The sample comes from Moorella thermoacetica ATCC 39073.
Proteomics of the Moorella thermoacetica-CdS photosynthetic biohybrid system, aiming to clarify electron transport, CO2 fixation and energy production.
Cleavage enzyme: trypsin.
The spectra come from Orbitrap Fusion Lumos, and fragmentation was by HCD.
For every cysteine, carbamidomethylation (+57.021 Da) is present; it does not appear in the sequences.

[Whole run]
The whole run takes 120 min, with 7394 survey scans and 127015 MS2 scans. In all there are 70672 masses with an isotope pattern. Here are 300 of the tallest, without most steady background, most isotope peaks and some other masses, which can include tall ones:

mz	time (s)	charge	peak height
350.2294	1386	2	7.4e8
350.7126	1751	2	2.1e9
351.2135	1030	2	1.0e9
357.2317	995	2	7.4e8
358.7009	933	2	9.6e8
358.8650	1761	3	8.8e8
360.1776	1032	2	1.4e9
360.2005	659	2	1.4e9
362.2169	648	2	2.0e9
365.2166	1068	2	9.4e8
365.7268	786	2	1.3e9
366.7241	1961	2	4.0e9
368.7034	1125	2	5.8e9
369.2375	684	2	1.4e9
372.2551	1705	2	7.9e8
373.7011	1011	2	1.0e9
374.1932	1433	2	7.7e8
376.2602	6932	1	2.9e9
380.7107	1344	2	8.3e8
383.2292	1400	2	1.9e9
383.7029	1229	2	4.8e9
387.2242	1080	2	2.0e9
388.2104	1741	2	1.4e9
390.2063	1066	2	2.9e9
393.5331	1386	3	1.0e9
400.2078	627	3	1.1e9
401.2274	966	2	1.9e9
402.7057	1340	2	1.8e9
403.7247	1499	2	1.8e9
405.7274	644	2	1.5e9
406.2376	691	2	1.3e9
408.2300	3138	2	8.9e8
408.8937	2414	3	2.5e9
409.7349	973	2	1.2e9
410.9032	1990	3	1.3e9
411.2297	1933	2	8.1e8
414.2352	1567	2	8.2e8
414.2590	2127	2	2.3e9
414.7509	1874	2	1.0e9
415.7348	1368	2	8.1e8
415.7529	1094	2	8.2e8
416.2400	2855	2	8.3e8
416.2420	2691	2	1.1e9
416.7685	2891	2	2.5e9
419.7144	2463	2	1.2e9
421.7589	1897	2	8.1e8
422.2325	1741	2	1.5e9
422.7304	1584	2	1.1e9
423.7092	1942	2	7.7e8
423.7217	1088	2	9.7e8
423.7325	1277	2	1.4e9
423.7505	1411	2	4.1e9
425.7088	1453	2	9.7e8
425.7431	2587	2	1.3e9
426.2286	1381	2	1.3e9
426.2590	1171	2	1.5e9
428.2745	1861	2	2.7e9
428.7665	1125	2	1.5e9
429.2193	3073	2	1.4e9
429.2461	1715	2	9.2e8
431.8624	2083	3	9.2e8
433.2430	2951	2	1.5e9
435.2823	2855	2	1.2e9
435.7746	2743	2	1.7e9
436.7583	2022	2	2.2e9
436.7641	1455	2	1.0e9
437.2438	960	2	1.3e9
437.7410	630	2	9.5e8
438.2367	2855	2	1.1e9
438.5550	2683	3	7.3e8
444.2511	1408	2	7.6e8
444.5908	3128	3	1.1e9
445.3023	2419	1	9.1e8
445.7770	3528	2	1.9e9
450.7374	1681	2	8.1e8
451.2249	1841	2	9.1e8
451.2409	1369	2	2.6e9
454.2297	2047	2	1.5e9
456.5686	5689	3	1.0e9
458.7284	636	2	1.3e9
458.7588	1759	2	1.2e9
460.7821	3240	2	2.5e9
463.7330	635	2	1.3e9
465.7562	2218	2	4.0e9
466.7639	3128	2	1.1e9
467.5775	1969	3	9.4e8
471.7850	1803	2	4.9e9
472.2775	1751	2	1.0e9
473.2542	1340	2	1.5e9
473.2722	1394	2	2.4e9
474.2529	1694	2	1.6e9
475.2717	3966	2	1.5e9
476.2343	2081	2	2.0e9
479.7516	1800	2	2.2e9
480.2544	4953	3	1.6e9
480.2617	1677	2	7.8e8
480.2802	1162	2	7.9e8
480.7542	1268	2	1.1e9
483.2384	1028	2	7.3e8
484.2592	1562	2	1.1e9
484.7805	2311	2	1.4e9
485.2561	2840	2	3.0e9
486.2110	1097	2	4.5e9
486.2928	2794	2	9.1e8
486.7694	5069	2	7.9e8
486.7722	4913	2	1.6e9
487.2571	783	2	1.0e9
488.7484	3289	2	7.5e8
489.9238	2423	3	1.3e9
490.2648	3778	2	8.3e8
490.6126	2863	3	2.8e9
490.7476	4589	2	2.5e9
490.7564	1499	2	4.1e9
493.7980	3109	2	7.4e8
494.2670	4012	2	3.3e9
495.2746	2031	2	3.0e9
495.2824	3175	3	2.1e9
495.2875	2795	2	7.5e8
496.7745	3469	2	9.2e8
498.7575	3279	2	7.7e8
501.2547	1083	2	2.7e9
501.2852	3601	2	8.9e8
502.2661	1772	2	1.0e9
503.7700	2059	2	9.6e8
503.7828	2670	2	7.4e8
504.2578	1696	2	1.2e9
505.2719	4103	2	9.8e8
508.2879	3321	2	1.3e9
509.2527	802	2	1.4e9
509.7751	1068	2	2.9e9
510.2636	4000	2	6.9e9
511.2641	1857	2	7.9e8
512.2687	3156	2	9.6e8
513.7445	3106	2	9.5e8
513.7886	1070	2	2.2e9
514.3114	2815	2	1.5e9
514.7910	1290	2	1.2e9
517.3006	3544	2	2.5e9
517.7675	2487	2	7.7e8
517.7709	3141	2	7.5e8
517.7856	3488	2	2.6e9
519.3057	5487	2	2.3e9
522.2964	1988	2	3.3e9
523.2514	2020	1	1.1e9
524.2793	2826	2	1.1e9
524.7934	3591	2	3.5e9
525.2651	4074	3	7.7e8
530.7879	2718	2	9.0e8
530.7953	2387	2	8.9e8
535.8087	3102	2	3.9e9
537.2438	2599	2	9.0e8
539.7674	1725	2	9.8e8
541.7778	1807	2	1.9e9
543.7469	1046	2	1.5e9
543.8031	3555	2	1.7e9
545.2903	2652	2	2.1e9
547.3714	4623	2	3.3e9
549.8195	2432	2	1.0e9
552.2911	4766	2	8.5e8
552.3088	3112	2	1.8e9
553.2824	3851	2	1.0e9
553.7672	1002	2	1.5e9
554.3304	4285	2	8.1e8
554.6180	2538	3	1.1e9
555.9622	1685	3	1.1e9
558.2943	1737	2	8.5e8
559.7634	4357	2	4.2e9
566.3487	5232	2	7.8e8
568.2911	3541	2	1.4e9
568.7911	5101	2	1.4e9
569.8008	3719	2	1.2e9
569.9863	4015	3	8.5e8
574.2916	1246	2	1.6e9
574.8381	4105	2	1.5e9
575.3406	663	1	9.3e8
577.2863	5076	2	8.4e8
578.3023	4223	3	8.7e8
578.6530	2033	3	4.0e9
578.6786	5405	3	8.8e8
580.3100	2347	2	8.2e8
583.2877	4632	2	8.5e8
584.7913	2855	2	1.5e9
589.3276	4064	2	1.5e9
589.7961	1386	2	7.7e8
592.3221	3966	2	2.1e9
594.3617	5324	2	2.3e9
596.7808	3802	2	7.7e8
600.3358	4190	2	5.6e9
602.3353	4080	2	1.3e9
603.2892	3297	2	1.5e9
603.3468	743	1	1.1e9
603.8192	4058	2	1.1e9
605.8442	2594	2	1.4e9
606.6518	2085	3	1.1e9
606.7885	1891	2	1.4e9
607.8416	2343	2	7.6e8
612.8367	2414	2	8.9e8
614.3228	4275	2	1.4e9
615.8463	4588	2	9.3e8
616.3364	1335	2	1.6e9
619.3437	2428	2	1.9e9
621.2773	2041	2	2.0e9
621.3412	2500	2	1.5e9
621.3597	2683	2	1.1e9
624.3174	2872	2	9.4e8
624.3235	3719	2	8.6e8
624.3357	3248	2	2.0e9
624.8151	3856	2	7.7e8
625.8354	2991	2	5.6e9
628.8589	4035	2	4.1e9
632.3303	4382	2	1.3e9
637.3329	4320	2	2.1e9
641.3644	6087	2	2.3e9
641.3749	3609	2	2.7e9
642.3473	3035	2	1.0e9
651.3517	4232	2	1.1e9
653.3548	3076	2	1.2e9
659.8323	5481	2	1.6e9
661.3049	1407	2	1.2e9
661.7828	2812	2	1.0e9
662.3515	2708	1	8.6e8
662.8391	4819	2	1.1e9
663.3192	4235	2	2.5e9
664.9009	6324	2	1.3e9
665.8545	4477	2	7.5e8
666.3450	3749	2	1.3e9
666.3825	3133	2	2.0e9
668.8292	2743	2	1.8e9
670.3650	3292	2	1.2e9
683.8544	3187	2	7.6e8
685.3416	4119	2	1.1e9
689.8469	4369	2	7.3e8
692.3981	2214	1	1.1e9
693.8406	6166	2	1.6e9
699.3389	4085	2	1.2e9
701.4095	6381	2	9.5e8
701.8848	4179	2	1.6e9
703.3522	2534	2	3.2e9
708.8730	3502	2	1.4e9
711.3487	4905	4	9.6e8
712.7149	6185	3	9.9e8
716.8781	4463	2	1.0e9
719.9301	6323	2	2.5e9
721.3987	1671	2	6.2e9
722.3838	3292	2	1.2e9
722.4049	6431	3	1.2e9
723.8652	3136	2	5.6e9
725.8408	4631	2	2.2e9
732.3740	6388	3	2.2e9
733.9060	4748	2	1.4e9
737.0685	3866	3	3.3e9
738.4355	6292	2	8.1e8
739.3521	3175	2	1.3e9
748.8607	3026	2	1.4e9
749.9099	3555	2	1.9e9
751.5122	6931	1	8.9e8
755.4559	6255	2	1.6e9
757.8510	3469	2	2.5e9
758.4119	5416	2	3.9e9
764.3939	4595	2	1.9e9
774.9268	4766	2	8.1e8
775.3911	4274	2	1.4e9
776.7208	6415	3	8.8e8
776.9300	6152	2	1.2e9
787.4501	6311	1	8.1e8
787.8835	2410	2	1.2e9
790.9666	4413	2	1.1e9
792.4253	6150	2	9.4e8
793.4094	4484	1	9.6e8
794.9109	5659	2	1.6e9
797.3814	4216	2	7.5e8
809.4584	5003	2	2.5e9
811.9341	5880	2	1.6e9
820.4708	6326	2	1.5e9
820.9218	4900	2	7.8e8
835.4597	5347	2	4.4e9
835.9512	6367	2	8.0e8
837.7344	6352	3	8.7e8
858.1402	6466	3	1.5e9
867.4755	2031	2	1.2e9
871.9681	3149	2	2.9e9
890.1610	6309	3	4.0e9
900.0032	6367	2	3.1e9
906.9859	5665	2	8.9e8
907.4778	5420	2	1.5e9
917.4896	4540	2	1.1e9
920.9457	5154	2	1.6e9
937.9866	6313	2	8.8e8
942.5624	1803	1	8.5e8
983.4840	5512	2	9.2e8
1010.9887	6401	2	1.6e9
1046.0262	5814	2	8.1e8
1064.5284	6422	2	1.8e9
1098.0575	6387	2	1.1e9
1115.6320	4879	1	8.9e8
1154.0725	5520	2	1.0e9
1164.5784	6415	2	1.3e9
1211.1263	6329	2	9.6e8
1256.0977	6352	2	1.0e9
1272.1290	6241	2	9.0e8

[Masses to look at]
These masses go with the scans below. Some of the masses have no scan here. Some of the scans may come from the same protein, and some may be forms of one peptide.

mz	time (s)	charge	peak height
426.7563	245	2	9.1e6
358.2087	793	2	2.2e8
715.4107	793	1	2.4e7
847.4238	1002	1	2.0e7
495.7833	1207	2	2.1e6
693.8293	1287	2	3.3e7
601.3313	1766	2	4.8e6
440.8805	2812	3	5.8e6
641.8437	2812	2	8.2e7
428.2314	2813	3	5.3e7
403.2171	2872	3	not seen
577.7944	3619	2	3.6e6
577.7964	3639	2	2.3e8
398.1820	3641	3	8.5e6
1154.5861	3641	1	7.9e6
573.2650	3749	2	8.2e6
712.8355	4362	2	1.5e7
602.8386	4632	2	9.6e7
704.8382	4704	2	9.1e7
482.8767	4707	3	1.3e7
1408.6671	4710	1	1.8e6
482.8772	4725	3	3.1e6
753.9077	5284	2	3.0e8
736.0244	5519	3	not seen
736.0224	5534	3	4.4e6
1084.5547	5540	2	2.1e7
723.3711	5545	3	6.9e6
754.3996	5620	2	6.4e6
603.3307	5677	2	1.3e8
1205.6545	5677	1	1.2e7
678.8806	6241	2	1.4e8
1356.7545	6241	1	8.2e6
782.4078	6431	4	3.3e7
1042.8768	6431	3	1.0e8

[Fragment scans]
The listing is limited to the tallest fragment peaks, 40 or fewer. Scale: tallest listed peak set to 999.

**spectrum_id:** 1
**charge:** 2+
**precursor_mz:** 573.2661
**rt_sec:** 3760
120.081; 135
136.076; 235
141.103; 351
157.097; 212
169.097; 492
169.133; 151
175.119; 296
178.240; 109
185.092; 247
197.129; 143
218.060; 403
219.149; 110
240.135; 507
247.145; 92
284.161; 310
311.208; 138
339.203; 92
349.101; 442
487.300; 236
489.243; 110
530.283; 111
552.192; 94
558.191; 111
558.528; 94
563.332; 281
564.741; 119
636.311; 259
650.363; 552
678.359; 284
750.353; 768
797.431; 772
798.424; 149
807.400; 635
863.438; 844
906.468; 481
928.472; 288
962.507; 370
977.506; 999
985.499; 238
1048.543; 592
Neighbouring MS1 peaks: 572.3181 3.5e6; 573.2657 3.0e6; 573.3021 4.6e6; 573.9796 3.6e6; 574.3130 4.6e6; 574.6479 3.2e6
First choice: CGMFYVNVR
Confidence: high, 99%
Other possibilities: none found
Protein: Small ribosomal subunit protein uS2 (rpsB, Q2RJP3)
Peak assignments: 175.119 (y1), 487.300 (y4), 650.363 (y5), 797.431 (y6), 928.472 (y7), 985.499 (y8), 218.060 (b2), 349.101 (b3), 120.081 (imm. F), 136.076 (imm. Y)

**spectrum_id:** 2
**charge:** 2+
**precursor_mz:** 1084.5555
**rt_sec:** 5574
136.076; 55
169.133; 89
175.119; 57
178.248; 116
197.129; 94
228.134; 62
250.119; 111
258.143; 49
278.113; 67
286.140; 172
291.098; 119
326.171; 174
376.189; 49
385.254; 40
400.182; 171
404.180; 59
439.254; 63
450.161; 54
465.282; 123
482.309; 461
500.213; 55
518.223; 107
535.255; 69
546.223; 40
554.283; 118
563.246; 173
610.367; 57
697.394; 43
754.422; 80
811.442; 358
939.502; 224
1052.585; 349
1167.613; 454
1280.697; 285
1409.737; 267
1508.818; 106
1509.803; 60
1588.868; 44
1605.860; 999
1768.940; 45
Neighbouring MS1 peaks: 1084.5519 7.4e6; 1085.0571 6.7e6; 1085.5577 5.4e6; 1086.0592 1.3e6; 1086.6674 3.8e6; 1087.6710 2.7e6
First choice: DGINYPVEIDLQGGSQPPLR
Confidence: high, 99%
Other possibilities: none found
Protein: Hydroxyneurosporene synthase (CrtC) (Moth_1148, Q2RJC7)
Peak assignments: 175.119 (y1), 385.254 (y3), 482.309 (y4), 610.367 (y5), 697.394 (y6), 754.422 (y7), 811.442 (y8), 939.502 (y9), 1052.585 (y10), 1167.613 (y11), 1280.697 (y12), 1409.737 (y13), 1508.818 (y14), 1605.860 (y15), 286.140 (b3), 400.182 (b4), 563.246 (b5), 465.282 (y4-17), 546.223 (b5-17), 258.143 (a3), 535.255 (a5), 169.133 (internal PV-28), 197.129 (internal PV), 228.134 (internal IN), 250.119 (internal NY-28), 278.113 (internal NY), 326.171 (internal PVE), 439.254 (internal PVEI), 554.283 (internal PVEID), 136.076 (imm. Y)

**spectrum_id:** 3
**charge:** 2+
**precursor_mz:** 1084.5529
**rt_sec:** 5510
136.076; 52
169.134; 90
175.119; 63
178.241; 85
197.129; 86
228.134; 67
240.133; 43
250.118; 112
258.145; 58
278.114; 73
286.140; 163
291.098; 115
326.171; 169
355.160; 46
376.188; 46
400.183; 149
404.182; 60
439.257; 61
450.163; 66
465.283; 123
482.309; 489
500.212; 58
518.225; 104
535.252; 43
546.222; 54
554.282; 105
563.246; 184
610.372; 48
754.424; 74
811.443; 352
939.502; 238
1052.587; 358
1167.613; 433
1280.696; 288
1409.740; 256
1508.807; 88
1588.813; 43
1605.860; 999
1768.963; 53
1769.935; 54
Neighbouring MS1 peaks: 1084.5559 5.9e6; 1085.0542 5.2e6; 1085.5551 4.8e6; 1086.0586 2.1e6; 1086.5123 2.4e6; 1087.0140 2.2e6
Same precursor as scan 2. Recurring here: scan 2's y8, y9, y10, y11, y12, y13, y14 and y15.
First choice: DGINYPVEIDLQGGSQPPLR
Confidence: high, 99%
Other possibilities: none found
Protein: Hydroxyneurosporene synthase (CrtC) (Moth_1148, Q2RJC7)
Peak assignments: 175.119 (y1), 482.309 (y4), 610.372 (y5), 754.424 (y7), 811.443 (y8), 939.502 (y9), 1052.587 (y10), 1167.613 (y11), 1280.696 (y12), 1409.740 (y13), 1508.807 (y14), 1605.860 (y15), 286.140 (b3), 400.183 (b4), 563.246 (b5), 465.283 (y4-17), 546.222 (b5-17), 258.145 (a3), 535.252 (a5), 169.134 (internal PV-28), 197.129 (internal PV), 228.134 (internal IN), 250.118 (internal NY-28), 278.114 (internal NY), 326.171 (internal PVE), 439.257 (internal PVEI), 554.282 (internal PVEID), 136.076 (imm. Y)

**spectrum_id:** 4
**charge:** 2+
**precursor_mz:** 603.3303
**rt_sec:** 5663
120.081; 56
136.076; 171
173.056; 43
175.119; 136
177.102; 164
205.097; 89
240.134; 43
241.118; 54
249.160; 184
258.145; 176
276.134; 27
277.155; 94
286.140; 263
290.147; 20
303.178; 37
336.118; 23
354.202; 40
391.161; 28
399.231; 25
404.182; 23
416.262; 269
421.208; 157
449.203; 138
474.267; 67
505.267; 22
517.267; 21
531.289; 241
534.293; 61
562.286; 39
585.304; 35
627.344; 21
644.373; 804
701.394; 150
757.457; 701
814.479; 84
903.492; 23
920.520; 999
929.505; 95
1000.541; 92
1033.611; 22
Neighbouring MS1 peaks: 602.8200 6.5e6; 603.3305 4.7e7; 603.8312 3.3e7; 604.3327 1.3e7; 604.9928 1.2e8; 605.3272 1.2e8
First choice: N[Deamidated]GIYIIDLQR
Confidence: high, 98%
Other possibilities: none found
Protein: Small ribosomal subunit protein uS2 (rpsB, Q2RJP3)
Peak assignments: 175.119 (y1), 303.178 (y2), 416.262 (y3), 531.289 (y4), 644.373 (y5), 757.457 (y6), 920.520 (y7), 1033.611 (y8), 173.056 (b2), 286.140 (b3), 449.203 (b4), 562.286 (b5), 399.231 (y3-17), 627.344 (y5-17), 258.145 (a3), 421.208 (a4), 534.293 (a5), 249.160 (internal IY-28), 277.155 (internal IY), 505.267 (internal YIID), 136.076 (imm. Y)

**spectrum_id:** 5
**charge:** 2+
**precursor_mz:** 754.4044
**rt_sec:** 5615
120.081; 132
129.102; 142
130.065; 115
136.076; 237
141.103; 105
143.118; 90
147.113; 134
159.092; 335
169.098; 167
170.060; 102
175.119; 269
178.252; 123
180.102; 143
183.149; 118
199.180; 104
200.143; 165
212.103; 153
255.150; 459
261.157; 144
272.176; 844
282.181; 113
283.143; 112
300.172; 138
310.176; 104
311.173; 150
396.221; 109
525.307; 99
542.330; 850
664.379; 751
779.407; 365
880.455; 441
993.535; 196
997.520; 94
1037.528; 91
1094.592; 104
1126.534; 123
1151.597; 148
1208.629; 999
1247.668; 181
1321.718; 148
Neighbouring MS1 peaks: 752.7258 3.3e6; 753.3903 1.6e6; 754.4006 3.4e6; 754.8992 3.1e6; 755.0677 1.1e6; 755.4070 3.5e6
First choice: WLGGTLTN[Deamidated]FQTIR
Confidence: fairly high, 90%
Other possibilities: none found
Protein: Small ribosomal subunit protein uS2 (rpsB, Q2RJP3)
Peak assignments: 175.119 (y1), 664.379 (y5), 779.407 (y6), 880.455 (y7), 993.535 (y8), 1094.592 (y9), 1208.629 (y11), 1321.718 (y12), 300.172 (b2), 272.176 (a2), 120.081 (imm. F), 159.092 (imm. W)

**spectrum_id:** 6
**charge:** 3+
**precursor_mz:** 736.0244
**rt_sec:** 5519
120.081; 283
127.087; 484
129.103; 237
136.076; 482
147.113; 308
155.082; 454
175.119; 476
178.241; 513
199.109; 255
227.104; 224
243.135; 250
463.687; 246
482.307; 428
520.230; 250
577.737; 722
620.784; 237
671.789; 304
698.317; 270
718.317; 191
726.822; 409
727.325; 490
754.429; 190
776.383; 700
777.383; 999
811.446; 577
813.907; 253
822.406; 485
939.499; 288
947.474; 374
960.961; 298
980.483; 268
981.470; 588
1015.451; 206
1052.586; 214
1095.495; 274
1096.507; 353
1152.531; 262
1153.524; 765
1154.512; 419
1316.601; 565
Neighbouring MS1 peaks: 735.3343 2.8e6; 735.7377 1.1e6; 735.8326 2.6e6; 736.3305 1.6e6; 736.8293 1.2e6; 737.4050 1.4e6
First choice: DGINYPVEIDLQGGSQPPLR with a potassium ion in place of a proton (+37.956 Da) (unlocalised)
Confidence: low, 40%
Other possibilities: none found
Protein: Hydroxyneurosporene synthase (CrtC) (Moth_1148, Q2RJC7), if the peptide is right
Peak assignments: 175.119 (y1), 482.307 (y4), 754.429 (y7), 811.446 (y8), 939.499 (y9), 1052.586 (y10), 822.406 (y15(2+)), 960.961 (y17(2+)), 813.907 (y15-17(2+)), 136.076 (imm. Y)

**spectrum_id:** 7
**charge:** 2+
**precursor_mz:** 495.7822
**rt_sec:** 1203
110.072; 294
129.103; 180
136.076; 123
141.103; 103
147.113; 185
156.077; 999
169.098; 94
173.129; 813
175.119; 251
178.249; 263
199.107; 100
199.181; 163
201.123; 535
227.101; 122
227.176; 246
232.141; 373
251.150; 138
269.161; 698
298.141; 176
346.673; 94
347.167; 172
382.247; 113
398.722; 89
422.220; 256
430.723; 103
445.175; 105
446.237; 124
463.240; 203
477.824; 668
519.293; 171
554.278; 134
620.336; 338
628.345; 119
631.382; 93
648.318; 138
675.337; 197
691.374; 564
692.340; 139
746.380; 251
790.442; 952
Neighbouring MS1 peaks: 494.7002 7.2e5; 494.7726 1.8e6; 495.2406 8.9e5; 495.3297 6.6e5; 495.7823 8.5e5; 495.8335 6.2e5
First choice: TVVATGSISR
Confidence: high, 99%
Other possibilities: none found
Protein: Hydroxyneurosporene synthase (CrtC) (Moth_1148, Q2RJC7)
Peak assignments: 175.119 (y1), 519.293 (y5), 620.336 (y6), 691.374 (y7), 790.442 (y8), 201.123 (b2), 173.129 (a2)

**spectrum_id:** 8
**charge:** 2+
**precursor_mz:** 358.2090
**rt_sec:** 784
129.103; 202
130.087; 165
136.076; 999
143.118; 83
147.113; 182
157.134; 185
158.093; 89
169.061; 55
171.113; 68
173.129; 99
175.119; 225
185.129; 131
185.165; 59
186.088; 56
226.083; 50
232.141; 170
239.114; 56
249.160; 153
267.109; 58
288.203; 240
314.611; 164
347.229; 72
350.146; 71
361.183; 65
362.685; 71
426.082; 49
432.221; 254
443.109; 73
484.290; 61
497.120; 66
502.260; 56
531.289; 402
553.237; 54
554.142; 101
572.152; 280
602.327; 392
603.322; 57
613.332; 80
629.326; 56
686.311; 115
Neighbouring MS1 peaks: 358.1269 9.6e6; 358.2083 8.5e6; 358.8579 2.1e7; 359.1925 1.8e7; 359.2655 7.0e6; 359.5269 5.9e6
First choice: IAVAEGR
Confidence: fairly high, 95%
Other possibilities: none found
Protein: Small ribosomal subunit protein uS2 (rpsB, Q2RJP3)
Peak assignments: 175.119 (y1), 232.141 (y2), 361.183 (y3), 432.221 (y4), 531.289 (y5), 602.327 (y6), 185.129 (b2), 158.093 (y1-17), 157.134 (a2)

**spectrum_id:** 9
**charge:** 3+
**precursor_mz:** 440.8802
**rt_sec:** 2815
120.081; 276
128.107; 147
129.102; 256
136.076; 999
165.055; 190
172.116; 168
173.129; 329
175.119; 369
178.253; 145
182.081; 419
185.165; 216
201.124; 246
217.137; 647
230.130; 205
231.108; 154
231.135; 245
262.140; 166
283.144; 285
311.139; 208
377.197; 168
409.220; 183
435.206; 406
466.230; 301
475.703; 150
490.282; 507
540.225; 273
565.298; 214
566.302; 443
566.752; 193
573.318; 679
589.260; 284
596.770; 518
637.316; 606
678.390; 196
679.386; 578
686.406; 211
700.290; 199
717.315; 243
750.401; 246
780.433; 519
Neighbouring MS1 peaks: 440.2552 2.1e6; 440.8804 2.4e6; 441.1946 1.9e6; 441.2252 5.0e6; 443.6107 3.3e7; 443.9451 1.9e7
First choice: KIEEAYNFIR + a calcium ion in place of two protons (+37.947 Da) (site open)
Confidence: very low, 35%
Other possibilities: none found
Protein: Small ribosomal subunit protein uS2 (rpsB, Q2RJP3), if the peptide is right
Peak assignments: 175.119 (y1), 475.703 (y7(2+)), 540.225 (y8(2+)), 596.770 (y9(2+)), 435.206 (p-17(3+)), 120.081 (imm. F), 136.076 (imm. Y)

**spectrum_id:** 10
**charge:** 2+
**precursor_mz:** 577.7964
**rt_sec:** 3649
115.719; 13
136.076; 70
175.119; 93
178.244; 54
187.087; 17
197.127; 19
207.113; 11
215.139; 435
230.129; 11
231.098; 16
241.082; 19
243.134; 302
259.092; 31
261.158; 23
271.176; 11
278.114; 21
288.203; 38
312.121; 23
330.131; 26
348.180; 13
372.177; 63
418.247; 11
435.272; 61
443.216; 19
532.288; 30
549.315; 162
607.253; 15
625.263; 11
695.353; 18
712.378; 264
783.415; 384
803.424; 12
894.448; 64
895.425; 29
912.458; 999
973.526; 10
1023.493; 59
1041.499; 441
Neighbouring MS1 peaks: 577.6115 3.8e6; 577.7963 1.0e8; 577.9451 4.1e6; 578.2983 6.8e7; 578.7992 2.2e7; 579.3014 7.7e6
First choice: IEEAYNFIR
Confidence: high, 99%
Other possibilities: none found
Protein: Small ribosomal subunit protein uS2 (rpsB, Q2RJP3)
Peak assignments: 175.119 (y1), 288.203 (y2), 435.272 (y3), 549.315 (y4), 712.378 (y5), 783.415 (y6), 912.458 (y7), 1041.499 (y8), 243.134 (b2), 372.177 (b3), 443.216 (b4), 271.176 (y2-17), 418.247 (y3-17), 532.288 (y4-17), 695.353 (y5-17), 348.180 (y5-17(2+)), 894.448 (y7-18), 895.425 (y7-17), 1023.493 (y8-18), 215.139 (a2), 231.098 (internal EE-28), 241.082 (internal EE-18), 259.092 (internal EE), 261.158 (internal FI), 278.114 (internal YN), 312.121 (internal EEA-18), 330.131 (internal EEA), 136.076 (imm. Y)

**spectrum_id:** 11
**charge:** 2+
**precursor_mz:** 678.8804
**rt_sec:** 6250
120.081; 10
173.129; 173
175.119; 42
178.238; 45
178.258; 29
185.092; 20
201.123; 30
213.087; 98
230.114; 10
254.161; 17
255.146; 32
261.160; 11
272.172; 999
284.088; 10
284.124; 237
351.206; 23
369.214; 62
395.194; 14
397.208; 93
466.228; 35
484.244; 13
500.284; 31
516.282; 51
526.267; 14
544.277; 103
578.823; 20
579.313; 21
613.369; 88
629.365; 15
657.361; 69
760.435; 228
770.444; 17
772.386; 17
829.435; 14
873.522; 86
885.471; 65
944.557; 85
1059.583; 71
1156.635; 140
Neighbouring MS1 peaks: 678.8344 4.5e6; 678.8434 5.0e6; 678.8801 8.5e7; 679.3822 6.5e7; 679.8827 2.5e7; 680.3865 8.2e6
First choice: SLPDALFIIDPR
Confidence: high, 99%
Other possibilities: none found
Protein: Small ribosomal subunit protein uS2 (rpsB, Q2RJP3)
Peak assignments: 175.119 (y1), 272.172 (y2), 500.284 (y4), 613.369 (y5), 760.435 (y6), 873.522 (y7), 944.557 (y8), 1059.583 (y9), 1156.635 (y10), 578.823 (y10(2+)), 201.123 (b2), 484.244 (b5), 254.161 (y2-18), 255.146 (y2-17), 395.194 (b4-18), 466.228 (b5-18), 579.313 (b6-18), 173.129 (a2), 185.092 (internal PD-28), 213.087 (internal PD), 261.160 (internal LF), 284.124 (internal PDA), 397.208 (internal LPDA), 544.277 (internal PDALF), 657.361 (internal PDALFI), 120.081 (imm. F)

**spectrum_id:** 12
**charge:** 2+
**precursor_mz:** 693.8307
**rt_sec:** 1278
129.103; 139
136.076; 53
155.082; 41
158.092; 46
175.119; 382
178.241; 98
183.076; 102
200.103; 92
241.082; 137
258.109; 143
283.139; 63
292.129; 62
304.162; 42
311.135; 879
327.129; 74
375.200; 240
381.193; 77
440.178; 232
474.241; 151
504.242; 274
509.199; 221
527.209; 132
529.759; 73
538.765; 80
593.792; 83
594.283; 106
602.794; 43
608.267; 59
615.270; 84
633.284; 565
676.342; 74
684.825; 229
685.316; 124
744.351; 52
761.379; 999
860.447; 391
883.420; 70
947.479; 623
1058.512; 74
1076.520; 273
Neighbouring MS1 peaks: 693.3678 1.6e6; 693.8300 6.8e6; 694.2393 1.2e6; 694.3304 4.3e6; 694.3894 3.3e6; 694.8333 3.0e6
First choice: [Gln->pyro-Glu]-QAQESVKEEAER
Confidence: high, 99%
Other possibilities: none found
Protein: Small ribosomal subunit protein uS2 (rpsB, Q2RJP3)
Peak assignments: 175.119 (y1), 304.162 (y2), 375.200 (y3), 504.242 (y4), 633.284 (y5), 761.379 (y6), 381.193 (y6(2+)), 860.447 (y7), 947.479 (y8), 474.241 (y8(2+)), 1076.520 (y9), 538.765 (y9(2+)), 602.794 (y10(2+)), 183.076 (b2), 311.135 (b3), 440.178 (b4), 527.209 (b5), 883.420 (b8), 158.092 (y1-17), 615.270 (y5-18), 744.351 (y6-17), 1058.512 (y9-18), 529.759 (y9-18(2+)), 593.792 (y10-18(2+)), 594.283 (y10-17(2+)), 509.199 (b5-18), 608.267 (b6-18), 155.082 (a2), 283.139 (a3), 684.825 (p-18(2+)), 685.316 (p-17(2+)), 200.103 (internal AQ), 258.109 (internal QE)

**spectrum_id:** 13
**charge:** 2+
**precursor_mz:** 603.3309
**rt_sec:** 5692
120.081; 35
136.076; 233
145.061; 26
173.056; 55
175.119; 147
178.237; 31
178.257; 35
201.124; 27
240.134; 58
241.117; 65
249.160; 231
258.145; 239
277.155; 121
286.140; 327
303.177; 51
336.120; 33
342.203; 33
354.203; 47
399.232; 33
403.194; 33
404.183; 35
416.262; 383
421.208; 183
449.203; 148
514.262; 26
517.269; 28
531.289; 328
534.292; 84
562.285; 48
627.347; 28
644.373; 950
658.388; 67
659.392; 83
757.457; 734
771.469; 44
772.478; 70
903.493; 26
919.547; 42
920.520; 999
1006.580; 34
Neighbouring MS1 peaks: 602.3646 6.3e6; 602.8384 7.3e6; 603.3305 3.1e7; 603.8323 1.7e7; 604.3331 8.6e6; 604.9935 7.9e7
The same precursor as scan 4 and at about the same time. The peaks in common include scan 4's b5, y1, y2, y3, y4, y5, y6 and y7.
First choice: N[Deamidated]GIYIIDLQR
Confidence: high, 99%
Other possibilities: none found
Protein: Small ribosomal subunit protein uS2 (rpsB, Q2RJP3)
Peak assignments: 175.119 (y1), 303.177 (y2), 416.262 (y3), 531.289 (y4), 644.373 (y5), 757.457 (y6), 920.520 (y7), 173.056 (b2), 286.140 (b3), 449.203 (b4), 562.285 (b5), 399.232 (y3-17), 514.262 (y4-17), 627.347 (y5-17), 145.061 (a2), 258.145 (a3), 421.208 (a4), 534.292 (a5), 249.160 (internal IY-28), 277.155 (internal IY), 342.203 (internal IID), 136.076 (imm. Y)

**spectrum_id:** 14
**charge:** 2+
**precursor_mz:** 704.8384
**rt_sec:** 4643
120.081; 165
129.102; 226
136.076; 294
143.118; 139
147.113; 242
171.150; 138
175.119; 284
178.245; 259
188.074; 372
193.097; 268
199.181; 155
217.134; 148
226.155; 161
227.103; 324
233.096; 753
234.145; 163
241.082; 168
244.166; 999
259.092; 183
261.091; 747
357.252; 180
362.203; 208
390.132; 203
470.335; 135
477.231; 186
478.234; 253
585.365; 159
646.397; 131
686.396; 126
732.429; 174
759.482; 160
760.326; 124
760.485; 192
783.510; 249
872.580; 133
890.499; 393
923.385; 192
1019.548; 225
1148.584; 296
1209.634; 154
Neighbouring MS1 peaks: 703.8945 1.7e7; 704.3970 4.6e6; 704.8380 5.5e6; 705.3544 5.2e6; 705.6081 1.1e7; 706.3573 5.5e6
First choice: MEEEGTFDLLPK
Confidence: high, 99%
Other possibilities: none found
Protein: Small ribosomal subunit protein uS2 (rpsB, Q2RJP3)
Peak assignments: 147.113 (y1), 244.166 (y2), 357.252 (y3), 470.335 (y4), 585.365 (y5), 732.429 (y6), 890.499 (y8), 1019.548 (y9), 1148.584 (y10), 261.091 (b2), 390.132 (b3), 129.102 (y1-18), 226.155 (y2-18), 233.096 (a2), 241.082 (internal EE-18), 259.092 (internal EE), 477.231 (internal TFDL), 120.081 (imm. F)

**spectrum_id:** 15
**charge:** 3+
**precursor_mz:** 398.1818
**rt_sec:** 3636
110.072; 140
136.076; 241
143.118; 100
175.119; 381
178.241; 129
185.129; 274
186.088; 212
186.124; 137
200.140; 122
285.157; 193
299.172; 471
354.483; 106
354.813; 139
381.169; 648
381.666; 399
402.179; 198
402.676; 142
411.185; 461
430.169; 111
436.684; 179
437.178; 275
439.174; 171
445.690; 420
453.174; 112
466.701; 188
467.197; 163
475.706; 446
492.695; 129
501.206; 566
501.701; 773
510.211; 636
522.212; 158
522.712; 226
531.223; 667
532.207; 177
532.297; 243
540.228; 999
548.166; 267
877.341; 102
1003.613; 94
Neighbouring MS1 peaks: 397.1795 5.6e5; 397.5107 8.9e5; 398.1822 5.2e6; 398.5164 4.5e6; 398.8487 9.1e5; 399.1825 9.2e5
First choice: IEEAYNFIR and a calcium ion in place of two protons (+37.947 Da), position not fixed by the fragments
Confidence: very low, 30%
Other possibilities: none found
Protein: Small ribosomal subunit protein uS2 (rpsB, Q2RJP3), if the peptide is right
Peak assignments: 175.119 (y1), 475.706 (y7(2+)), 540.228 (y8(2+)), 532.297 (y4-17), 466.701 (y7-18(2+)), 467.197 (y7-17(2+)), 531.223 (y8-18(2+)), 136.076 (imm. Y)

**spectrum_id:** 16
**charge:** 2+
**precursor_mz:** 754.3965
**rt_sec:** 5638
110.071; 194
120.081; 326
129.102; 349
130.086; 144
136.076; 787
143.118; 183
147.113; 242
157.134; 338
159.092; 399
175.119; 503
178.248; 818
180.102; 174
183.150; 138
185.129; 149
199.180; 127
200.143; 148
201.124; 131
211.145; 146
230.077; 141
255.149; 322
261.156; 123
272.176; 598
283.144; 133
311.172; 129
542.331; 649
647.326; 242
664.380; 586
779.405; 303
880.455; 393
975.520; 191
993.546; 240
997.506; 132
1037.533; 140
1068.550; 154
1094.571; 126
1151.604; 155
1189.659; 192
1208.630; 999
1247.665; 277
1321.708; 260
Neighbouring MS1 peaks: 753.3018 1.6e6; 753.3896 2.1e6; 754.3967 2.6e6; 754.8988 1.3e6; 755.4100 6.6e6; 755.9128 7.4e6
Same precursor as scan 5 and at about the same time. Recurring here: that scan's y1, y5, y6, y7, y8, y9, y11 and y12.
First choice: WLGGTLTN[Deamidated]FQTIR
Confidence: high, 98%
Other possibilities: none found
Protein: Small ribosomal subunit protein uS2 (rpsB, Q2RJP3)
Peak assignments: 175.119 (y1), 664.380 (y5), 779.405 (y6), 880.455 (y7), 993.546 (y8), 1094.571 (y9), 1151.604 (y10), 1208.630 (y11), 1321.708 (y12), 975.520 (y8-18), 272.176 (a2), 120.081 (imm. F), 159.092 (imm. W)

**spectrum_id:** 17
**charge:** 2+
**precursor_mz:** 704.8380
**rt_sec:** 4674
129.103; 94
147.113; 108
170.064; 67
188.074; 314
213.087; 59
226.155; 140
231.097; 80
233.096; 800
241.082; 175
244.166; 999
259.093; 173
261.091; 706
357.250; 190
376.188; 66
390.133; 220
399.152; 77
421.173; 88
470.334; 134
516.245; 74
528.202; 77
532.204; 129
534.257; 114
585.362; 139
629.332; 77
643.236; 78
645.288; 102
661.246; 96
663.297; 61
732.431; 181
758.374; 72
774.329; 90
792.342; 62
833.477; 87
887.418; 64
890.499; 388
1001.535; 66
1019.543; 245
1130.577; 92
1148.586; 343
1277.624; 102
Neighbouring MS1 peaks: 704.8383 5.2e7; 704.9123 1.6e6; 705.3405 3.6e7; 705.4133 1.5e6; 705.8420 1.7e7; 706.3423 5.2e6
The same precursor as scan 14. Recurring here: that scan's y2, y3, y4, y5, y6, y8, y9 and y10.
First choice: MEEEGTFDLLPK
Confidence: high, 99%
Other possibilities: none found
Protein: Small ribosomal subunit protein uS2 (rpsB, Q2RJP3)
Peak assignments: 147.113 (y1), 244.166 (y2), 357.250 (y3), 470.334 (y4), 585.362 (y5), 732.431 (y6), 833.477 (y7), 890.499 (y8), 1019.543 (y9), 1148.586 (y10), 1277.624 (y11), 261.091 (b2), 390.133 (b3), 129.103 (y1-18), 226.155 (y2-18), 1001.535 (y9-18), 1130.577 (y10-18), 233.096 (a2), 231.097 (internal EE-28), 241.082 (internal EE-18), 259.093 (internal EE), 376.188 (internal FDL), 421.173 (internal GTFD)

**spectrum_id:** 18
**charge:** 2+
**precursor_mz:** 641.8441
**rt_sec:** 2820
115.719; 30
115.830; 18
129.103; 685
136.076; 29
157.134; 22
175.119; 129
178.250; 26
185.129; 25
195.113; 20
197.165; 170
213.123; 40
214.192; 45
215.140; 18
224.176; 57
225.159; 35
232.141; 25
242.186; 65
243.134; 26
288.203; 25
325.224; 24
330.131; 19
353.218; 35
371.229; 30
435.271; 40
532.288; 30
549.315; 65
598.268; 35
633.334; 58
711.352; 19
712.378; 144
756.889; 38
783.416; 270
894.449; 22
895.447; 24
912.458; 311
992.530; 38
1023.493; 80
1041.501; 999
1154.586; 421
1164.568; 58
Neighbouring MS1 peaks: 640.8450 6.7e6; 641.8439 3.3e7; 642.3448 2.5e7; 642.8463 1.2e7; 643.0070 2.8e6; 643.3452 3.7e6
Compared with scan 10, the neutral mass is about 128.10 Da heavier. Shared peaks include scan 10's y1, y2, y3, y4, y5, y6, y7 and y8. Moved by the same mass: that scan's b2 to 371.229 (b3 here).
First choice: KIEEAYNFIR
Confidence: high, 99%
Other possibilities: none found
Protein: Small ribosomal subunit protein uS2 (rpsB, Q2RJP3)
Peak assignments: 175.119 (y1), 288.203 (y2), 435.271 (y3), 549.315 (y4), 712.378 (y5), 783.416 (y6), 912.458 (y7), 1041.501 (y8), 1154.586 (y9), 242.186 (b2), 371.229 (b3), 532.288 (y4-17), 894.449 (y7-18), 1023.493 (y8-18), 224.176 (b2-18), 225.159 (b2-17), 353.218 (b3-18), 214.192 (a2), 633.334 (p-17(2+)), 215.140 (internal IE-28), 243.134 (internal IE), 330.131 (internal EEA), 136.076 (imm. Y), 895.447 (y7-18 iso1)

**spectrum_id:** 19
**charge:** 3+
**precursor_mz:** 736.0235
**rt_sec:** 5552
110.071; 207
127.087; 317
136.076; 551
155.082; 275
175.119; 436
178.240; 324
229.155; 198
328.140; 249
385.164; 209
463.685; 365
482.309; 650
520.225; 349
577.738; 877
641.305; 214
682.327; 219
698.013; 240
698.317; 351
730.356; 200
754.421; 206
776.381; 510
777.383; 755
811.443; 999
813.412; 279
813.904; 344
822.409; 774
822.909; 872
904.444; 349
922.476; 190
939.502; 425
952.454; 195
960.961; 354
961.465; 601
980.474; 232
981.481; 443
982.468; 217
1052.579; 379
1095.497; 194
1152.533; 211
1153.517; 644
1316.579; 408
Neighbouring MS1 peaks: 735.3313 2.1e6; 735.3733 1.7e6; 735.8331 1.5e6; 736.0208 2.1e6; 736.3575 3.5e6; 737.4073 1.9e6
First choice: DGINYPVEIDLQGGSQPPLR + a potassium ion in place of a proton (+37.956 Da) (site open)
Confidence: low, 40%
Other possibilities: none found
Protein: Hydroxyneurosporene synthase (CrtC) (Moth_1148, Q2RJC7), if the peptide is right
Peak assignments: 175.119 (y1), 482.309 (y4), 754.421 (y7), 811.443 (y8), 939.502 (y9), 1052.579 (y10), 822.409 (y15(2+)), 960.961 (y17(2+)), 922.476 (y9-17), 813.412 (y15-18(2+)), 813.904 (y15-17(2+)), 952.454 (y17-17(2+)), 730.356 (p-17(3+)), 136.076 (imm. Y), 822.909 (y15(2+) iso1), 961.465 (y17(2+) iso1)

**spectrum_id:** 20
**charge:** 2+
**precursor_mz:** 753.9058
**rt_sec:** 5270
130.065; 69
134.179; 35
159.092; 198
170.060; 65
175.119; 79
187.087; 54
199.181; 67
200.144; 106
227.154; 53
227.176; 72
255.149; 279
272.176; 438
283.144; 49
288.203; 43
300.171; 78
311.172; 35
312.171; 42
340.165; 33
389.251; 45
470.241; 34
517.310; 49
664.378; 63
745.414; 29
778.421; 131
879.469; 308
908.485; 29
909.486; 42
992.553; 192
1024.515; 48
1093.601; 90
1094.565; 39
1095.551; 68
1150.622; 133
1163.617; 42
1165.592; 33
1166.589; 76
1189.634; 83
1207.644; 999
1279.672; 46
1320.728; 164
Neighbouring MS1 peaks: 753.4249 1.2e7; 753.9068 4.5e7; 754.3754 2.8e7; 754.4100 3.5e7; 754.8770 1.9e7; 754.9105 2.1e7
Against scan 16, this peptide measures about 0.98 Da lighter. The peaks in common include that scan's y1 and y5. Moved by the same mass: that scan's y6 to 778.421, y7 to 879.469, y8 to 992.553, y9 to 1093.601, y10 to 1150.622.
First choice: WLGGTLTNFQTIR
Confidence: high, 99%
Other possibilities: none found
Protein: Small ribosomal subunit protein uS2 (rpsB, Q2RJP3)
Peak assignments: 175.119 (y1), 288.203 (y2), 389.251 (y3), 517.310 (y4), 664.378 (y5), 778.421 (y6), 879.469 (y7), 992.553 (y8), 1093.601 (y9), 1150.622 (y10), 1207.644 (y11), 1320.728 (y12), 300.171 (b2), 1189.634 (y11-18), 272.176 (a2), 159.092 (imm. W)

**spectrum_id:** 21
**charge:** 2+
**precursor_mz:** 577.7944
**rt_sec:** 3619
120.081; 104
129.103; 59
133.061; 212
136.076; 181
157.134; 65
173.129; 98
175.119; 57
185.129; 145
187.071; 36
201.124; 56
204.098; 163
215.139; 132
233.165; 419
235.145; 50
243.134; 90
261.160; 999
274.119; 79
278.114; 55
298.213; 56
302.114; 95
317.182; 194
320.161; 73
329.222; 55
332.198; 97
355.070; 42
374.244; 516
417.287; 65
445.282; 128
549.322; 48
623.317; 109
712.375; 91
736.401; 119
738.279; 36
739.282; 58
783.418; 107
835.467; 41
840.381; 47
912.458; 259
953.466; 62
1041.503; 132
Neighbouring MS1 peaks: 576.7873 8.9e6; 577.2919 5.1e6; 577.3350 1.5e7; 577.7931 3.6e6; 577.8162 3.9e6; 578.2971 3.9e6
Same precursor as scan 10. Shared peaks include scan 10's b2, y1, y4, y5, y6, y7 and y8.
First choice: IEEAYNFIR
Confidence: high, 99%
Other possibilities: none found
Protein: Small ribosomal subunit protein uS2 (rpsB, Q2RJP3)
Peak assignments: 175.119 (y1), 549.322 (y4), 712.375 (y5), 783.418 (y6), 912.458 (y7), 1041.503 (y8), 243.134 (b2), 215.139 (a2), 120.081 (imm. F), 136.076 (imm. Y)
Apparently also in the isolation window: GVYVLGANSFK, 2+, precursor 577.82. Ions: 320.161 (b3), 623.317 (y6), 736.401 (y7), 835.467 (y8)

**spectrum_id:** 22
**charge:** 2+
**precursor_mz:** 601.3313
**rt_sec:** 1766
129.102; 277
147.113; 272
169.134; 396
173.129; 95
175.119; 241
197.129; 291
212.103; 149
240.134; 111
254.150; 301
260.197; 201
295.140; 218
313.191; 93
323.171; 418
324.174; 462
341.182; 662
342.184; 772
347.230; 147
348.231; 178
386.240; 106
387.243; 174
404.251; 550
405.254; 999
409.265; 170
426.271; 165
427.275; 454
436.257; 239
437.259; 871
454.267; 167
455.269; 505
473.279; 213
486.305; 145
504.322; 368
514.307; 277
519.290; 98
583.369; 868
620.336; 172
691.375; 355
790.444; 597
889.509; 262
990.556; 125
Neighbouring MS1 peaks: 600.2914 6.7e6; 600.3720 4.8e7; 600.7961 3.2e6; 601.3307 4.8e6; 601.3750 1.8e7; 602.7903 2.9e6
Against scan 7, this peptide measures about 211.10 Da heavier. The peaks in common include that scan's y1, y5, y6, y7 and y8.
First choice: NPTVVATGSISR
Confidence: high, 99%
Other possibilities: none found
Protein: Hydroxyneurosporene synthase (CrtC) (Moth_1148, Q2RJC7)
Peak assignments: 175.119 (y1), 519.290 (y5), 620.336 (y6), 691.375 (y7), 790.444 (y8), 889.509 (y9), 990.556 (y10), 212.103 (b2), 436.257 (y9-18(2+)), 295.140 (b3-18)

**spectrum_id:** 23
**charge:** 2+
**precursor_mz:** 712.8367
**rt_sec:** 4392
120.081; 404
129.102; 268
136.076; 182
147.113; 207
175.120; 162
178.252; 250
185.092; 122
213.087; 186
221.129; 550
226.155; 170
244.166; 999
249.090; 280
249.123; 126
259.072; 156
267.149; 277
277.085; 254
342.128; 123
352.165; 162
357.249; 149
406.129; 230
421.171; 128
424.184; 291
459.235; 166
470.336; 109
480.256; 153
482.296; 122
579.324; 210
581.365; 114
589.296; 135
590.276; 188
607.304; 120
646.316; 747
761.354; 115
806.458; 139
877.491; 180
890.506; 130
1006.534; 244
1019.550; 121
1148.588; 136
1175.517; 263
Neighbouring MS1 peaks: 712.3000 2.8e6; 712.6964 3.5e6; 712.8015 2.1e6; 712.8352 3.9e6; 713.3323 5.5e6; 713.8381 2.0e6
Compared with scan 14, this peptide measures about 16.00 Da heavier. Shared peaks include scan 14's y1, y2, y3, y4, y8, y9 and y10. Moved by the same mass: scan 14's b2 to 277.085, b3 to 406.129.
First choice: M[Oxidation]EEEGTFDLLPK
Confidence: high, 99%
Other possibilities: none found
Protein: Small ribosomal subunit protein uS2 (rpsB, Q2RJP3)
Peak assignments: 147.113 (y1), 244.166 (y2), 357.249 (y3), 470.336 (y4), 890.506 (y8), 1019.550 (y9), 1148.588 (y10), 277.085 (b2), 406.129 (b3), 129.102 (y1-18), 226.155 (y2-18), 213.087 (b2-64), 259.072 (b2-18), 342.128 (b3-64), 249.090 (a2), 421.171 (internal GTFD), 120.081 (imm. F)

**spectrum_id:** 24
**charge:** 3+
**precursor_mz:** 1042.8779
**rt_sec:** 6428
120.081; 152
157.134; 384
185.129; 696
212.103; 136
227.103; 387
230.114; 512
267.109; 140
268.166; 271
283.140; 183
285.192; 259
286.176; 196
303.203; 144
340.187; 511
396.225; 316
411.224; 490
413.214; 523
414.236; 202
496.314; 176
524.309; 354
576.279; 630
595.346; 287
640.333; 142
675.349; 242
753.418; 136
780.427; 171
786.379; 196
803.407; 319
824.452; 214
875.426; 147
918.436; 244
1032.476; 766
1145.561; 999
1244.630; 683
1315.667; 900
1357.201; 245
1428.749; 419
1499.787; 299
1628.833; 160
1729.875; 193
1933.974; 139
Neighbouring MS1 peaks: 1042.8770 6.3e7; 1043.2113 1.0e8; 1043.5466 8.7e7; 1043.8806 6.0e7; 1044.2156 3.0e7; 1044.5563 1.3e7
First choice: IATQPELALAGQGFTEALAVINDQVYHEK
Confidence: high, 99%
Other possibilities: none found
Protein: Hydroxyneurosporene synthase (CrtC) (Moth_1148, Q2RJC7)
Peak assignments: 413.214 (y3), 576.279 (y4), 675.349 (y5), 803.407 (y6), 918.436 (y7), 1032.476 (y8), 1145.561 (y9), 1244.630 (y10), 1315.667 (y11), 1428.749 (y12), 1499.787 (y13), 1628.833 (y14), 1729.875 (y15), 1933.974 (y17), 1357.201 (y25(2+)), 185.129 (b2), 286.176 (b3), 414.236 (b4), 640.333 (b6), 753.418 (b7), 824.452 (b8), 786.379 (y6-17), 268.166 (b3-18), 396.225 (b4-18), 157.134 (a2), 212.103 (internal TQ-18), 227.103 (internal PE), 230.114 (internal TQ), 267.109 (internal HE), 340.187 (internal PEL), 411.224 (internal PELA), 524.309 (internal PELAL), 595.346 (internal PELALA), 120.081 (imm. F)

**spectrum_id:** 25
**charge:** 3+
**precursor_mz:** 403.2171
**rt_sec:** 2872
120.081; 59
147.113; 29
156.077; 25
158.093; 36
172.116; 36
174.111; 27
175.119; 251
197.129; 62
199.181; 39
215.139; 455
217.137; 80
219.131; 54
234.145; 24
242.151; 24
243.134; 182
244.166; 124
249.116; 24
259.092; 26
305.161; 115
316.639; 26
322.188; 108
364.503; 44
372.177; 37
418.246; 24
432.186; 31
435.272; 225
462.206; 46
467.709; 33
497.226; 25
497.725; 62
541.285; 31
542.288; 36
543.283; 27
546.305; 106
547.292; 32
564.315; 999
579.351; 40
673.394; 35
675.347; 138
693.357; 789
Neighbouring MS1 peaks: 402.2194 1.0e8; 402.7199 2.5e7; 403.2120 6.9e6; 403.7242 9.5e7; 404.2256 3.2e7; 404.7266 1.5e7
First choice: none found

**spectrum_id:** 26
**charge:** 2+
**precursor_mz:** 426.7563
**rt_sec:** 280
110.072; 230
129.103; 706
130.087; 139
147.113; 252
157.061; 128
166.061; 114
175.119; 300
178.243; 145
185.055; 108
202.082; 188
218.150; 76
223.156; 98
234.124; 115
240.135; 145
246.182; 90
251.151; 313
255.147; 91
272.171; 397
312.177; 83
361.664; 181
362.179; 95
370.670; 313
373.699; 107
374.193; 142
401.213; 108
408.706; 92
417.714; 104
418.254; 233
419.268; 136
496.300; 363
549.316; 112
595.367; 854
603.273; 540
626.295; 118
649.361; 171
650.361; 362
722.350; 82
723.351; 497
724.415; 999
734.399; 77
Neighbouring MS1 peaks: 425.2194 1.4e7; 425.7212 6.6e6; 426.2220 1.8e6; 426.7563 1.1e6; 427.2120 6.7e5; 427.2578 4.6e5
First choice: KEVAHLR
Confidence: high, 99%
Other possibilities: none found
Protein: Small ribosomal subunit protein uS2 (rpsB, Q2RJP3)
Peak assignments: 175.119 (y1), 496.300 (y4), 595.367 (y5), 724.415 (y6), 240.135 (b2-18), 110.072 (imm. H)

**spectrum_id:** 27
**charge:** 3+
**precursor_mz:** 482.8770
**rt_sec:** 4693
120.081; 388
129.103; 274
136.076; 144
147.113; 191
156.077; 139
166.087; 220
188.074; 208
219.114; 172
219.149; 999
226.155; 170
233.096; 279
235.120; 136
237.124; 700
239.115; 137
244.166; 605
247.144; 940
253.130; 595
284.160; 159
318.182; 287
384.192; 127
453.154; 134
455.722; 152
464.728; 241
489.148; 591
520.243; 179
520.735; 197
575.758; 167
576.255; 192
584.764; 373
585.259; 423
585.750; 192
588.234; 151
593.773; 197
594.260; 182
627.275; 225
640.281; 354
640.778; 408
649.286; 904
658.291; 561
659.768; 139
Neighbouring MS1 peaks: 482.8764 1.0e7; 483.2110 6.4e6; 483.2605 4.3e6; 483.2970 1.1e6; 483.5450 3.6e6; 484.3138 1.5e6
First choice: MEEEGTFDLLPK + a calcium ion in place of two protons (+37.947 Da) (site open)
Confidence: low, 40%
Other possibilities: none found
Protein: Small ribosomal subunit protein uS2 (rpsB, Q2RJP3), if the peptide is right
Peak assignments: 147.113 (y1), 244.166 (y2), 464.728 (y8(2+)), 593.773 (y10(2+)), 658.291 (y11(2+)), 129.103 (y1-18), 226.155 (y2-18), 455.722 (y8-18(2+)), 520.243 (y9-18(2+)), 520.735 (y9-17(2+)), 584.764 (y10-18(2+)), 585.259 (y10-17(2+)), 649.286 (y11-18(2+)), 233.096 (a2), 120.081 (imm. F)

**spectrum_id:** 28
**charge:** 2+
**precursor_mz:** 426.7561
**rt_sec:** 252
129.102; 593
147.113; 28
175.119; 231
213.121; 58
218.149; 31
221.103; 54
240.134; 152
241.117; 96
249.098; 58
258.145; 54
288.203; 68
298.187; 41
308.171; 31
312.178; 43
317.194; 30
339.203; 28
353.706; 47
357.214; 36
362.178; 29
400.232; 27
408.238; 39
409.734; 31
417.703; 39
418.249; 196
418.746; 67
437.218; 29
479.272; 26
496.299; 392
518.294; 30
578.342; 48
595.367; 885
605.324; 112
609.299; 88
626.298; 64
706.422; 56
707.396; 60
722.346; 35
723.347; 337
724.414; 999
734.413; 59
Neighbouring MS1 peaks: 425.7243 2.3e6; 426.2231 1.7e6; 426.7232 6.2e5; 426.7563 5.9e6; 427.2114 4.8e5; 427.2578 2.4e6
Same precursor as scan 26 and at about the same time. Shared peaks include scan 26's y1, y4, y5 and y6.
First choice: KEVAHLR
Confidence: high, 99%
Other possibilities: none found
Protein: Small ribosomal subunit protein uS2 (rpsB, Q2RJP3)
Peak assignments: 175.119 (y1), 288.203 (y2), 496.299 (y4), 595.367 (y5), 298.187 (y5(2+)), 724.414 (y6), 258.145 (b2), 357.214 (b3), 408.238 (y3-17), 479.272 (y4-17), 578.342 (y5-17), 353.706 (y6-18(2+)), 240.134 (b2-18), 241.117 (b2-17), 339.203 (b3-18), 308.171 (internal VAH), 437.218 (internal EVAH)

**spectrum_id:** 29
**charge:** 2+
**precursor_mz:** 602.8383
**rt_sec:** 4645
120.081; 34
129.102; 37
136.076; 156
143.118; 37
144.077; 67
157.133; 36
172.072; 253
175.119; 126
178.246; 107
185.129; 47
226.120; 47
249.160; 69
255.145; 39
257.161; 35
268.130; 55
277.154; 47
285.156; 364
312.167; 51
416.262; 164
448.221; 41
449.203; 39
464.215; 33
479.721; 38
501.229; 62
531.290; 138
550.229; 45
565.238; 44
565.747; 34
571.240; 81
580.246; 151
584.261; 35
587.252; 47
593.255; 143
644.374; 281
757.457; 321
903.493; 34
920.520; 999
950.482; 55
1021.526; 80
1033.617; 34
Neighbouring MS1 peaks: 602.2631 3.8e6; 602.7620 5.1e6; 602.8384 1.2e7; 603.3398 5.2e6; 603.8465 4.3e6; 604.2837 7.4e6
Against scan 4, this peptide measures about 0.98 Da lighter. The peaks in common include that scan's y1, y3, y4, y5, y6 and y7. Shifted by that mass: scan 4's b2 to 172.072, b3 to 285.156, b4 to 448.221.
First choice: NGIYIIDLQR
Confidence: high, 99%
Other possibilities: none found
Protein: Small ribosomal subunit protein uS2 (rpsB, Q2RJP3)
Peak assignments: 175.119 (y1), 416.262 (y3), 531.290 (y4), 644.374 (y5), 757.457 (y6), 920.520 (y7), 172.072 (b2), 285.156 (b3), 448.221 (b4), 903.493 (y7-17), 268.130 (b3-17), 144.077 (a2), 257.161 (a3), 249.160 (internal IY-28), 277.154 (internal IY), 136.076 (imm. Y)

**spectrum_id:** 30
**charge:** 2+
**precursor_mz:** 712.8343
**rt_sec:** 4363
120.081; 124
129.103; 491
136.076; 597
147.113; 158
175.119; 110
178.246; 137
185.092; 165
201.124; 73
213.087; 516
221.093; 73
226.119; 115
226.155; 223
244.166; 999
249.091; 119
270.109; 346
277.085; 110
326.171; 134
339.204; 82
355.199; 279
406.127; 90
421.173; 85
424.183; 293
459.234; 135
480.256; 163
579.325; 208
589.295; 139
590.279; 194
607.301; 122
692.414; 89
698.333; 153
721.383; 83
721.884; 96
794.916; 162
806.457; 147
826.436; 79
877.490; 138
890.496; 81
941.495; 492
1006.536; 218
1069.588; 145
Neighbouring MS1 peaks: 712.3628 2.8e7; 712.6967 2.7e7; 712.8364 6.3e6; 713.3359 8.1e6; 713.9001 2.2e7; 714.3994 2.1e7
The same precursor as scan 23 and at about the same time. Recurring here: scan 23's b2, b3, y1, y2 and y8.
First choice: M[Oxidation]EEEGTFDLLPK
Confidence: fairly high, 90%
Other possibilities: none found
Protein: Small ribosomal subunit protein uS2 (rpsB, Q2RJP3)
Peak assignments: 147.113 (y1), 244.166 (y2), 890.496 (y8), 277.085 (b2), 406.127 (b3), 129.103 (y1-18), 226.155 (y2-18), 213.087 (b2-64), 249.091 (a2), 421.173 (internal GTFD), 120.081 (imm. F)

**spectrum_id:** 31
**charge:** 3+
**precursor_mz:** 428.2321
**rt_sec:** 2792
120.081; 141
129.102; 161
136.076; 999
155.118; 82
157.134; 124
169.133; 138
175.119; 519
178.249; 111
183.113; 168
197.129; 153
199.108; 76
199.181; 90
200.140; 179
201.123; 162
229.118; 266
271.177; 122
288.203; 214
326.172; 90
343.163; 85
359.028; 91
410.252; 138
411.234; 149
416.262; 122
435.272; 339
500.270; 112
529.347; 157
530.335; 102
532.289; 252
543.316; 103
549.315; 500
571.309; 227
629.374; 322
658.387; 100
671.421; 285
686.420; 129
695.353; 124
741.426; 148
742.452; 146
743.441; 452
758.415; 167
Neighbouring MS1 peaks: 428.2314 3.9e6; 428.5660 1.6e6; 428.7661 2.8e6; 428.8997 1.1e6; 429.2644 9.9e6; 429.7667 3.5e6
The same neutral mass as scan 18, at another charge and at about the same time. Shared peaks include that scan's y1, y2, y3 and y4.
First choice: KIEEAYNFIR
Confidence: high, 99%
Other possibilities: none found
Protein: Small ribosomal subunit protein uS2 (rpsB, Q2RJP3)
Peak assignments: 175.119 (y1), 288.203 (y2), 435.272 (y3), 549.315 (y4), 500.270 (b4), 571.309 (b5), 271.177 (y2-17), 532.289 (y4-17), 695.353 (y5-17), 543.316 (a5), 120.081 (imm. F), 136.076 (imm. Y)

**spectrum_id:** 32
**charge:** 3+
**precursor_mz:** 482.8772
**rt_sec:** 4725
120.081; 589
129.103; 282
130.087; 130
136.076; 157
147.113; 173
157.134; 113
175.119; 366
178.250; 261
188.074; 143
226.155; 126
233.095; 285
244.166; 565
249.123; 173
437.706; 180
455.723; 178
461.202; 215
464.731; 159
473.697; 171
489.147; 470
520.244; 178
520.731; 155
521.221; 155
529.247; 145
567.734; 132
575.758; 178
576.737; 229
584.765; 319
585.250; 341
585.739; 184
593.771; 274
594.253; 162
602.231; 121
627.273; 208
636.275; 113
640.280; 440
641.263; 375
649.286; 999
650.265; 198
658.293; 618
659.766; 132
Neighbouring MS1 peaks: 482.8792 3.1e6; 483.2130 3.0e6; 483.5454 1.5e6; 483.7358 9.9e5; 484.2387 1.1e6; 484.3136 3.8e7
First choice: MEEEGTFDLLPK, carrying a calcium ion in place of two protons (+37.947 Da) at an undetermined site
Confidence: fairly high, 90%
Other possibilities: none found
Protein: Small ribosomal subunit protein uS2 (rpsB, Q2RJP3)
Peak assignments: 147.113 (y1), 244.166 (y2), 464.731 (y8(2+)), 529.247 (y9(2+)), 593.771 (y10(2+)), 658.293 (y11(2+)), 129.103 (y1-18), 130.087 (y1-17), 226.155 (y2-18), 455.723 (y8-18(2+)), 520.244 (y9-18(2+)), 520.731 (y9-17(2+)), 584.765 (y10-18(2+)), 649.286 (y11-18(2+)), 233.095 (a2), 249.123 (internal TF), 120.081 (imm. F)

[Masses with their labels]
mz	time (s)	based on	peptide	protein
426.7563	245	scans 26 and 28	KEVAHLR	rpsB
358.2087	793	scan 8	IAVAEGR	rpsB
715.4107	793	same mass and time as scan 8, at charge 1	IAVAEGR	rpsB
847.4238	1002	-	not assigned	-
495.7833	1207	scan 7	TVVATGSISR	Hydroxyneurosporene synthase (CrtC) (Q2RJC7)
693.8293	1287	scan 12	[Gln->pyro-Glu]-QAQESVKEEAER	rpsB
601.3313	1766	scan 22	NPTVVATGSISR	Hydroxyneurosporene synthase (CrtC) (Q2RJC7)
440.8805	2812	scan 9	KIEEAYNFIR with a calcium ion in place of two protons (+37.947 Da); the site is not settled (only a guess)	rpsB, if the peptide is right
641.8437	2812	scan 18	KIEEAYNFIR	rpsB
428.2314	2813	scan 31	KIEEAYNFIR	rpsB
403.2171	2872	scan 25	not assigned	-
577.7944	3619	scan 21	IEEAYNFIR	rpsB
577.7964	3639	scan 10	IEEAYNFIR	rpsB
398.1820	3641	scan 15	IEEAYNFIR plus a calcium ion in place of two protons (+37.947 Da), site not determined (only a guess)	rpsB, if the peptide is right
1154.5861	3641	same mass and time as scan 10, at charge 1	IEEAYNFIR	rpsB
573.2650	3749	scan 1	CGMFYVNVR	rpsB
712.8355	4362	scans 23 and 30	M[Oxidation]EEEGTFDLLPK	rpsB
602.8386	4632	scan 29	NGIYIIDLQR	rpsB
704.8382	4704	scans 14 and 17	MEEEGTFDLLPK	rpsB
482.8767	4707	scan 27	MEEEGTFDLLPK + a calcium ion in place of two protons (+37.947 Da) (site open) (only a guess)	rpsB, if the peptide is right
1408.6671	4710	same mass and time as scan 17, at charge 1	MEEEGTFDLLPK	rpsB
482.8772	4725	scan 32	MEEEGTFDLLPK and a calcium ion in place of two protons (+37.947 Da), position not fixed by the fragments	rpsB
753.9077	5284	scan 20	WLGGTLTNFQTIR	rpsB
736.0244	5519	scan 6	DGINYPVEIDLQGGSQPPLR plus a potassium ion in place of a proton (+37.956 Da), site not determined (only a guess)	Hydroxyneurosporene synthase (CrtC) (Q2RJC7), if the peptide is right
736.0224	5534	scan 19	DGINYPVEIDLQGGSQPPLR and a potassium ion in place of a proton (+37.956 Da), position not fixed by the fragments (only a guess)	Hydroxyneurosporene synthase (CrtC) (Q2RJC7), if the peptide is right
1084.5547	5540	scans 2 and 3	DGINYPVEIDLQGGSQPPLR	Hydroxyneurosporene synthase (CrtC) (Q2RJC7)
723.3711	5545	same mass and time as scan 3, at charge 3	DGINYPVEIDLQGGSQPPLR	Hydroxyneurosporene synthase (CrtC) (Q2RJC7)
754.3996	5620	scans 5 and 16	WLGGTLTN[Deamidated]FQTIR	rpsB
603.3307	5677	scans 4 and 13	N[Deamidated]GIYIIDLQR	rpsB
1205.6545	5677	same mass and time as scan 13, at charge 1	N[Deamidated]GIYIIDLQR	rpsB
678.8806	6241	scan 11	SLPDALFIIDPR	rpsB
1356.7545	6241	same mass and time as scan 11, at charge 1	SLPDALFIIDPR	rpsB
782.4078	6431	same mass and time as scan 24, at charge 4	IATQPELALAGQGFTEALAVINDQVYHEK	Hydroxyneurosporene synthase (CrtC) (Q2RJC7)
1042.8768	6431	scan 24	IATQPELALAGQGFTEALAVINDQVYHEK	Hydroxyneurosporene synthase (CrtC) (Q2RJC7)

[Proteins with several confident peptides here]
- Scans 1, 4, 5, 8, 10, 11, 12, 13, 14, 16, 17, 18, 20, 21, 23, 26, 28, 29, 30, 31 and 32: 10 peptides of Small ribosomal subunit protein uS2 (rpsB, Q2RJP3). These scans cover residues 36-45, 49-58, 75-108, 120-138, 156-167 and 171-177 of its 238 residues. Scans 9, 15 and 27 may belong here too.
- Scans 2, 3, 7, 22 and 24: 4 peptides of Hydroxyneurosporene synthase (CrtC) (Moth_1148, Q2RJC7). These scans cover residues 249-268, 273-284 and 300-328 of its 328 residues. Scans 6 and 19 may belong here too.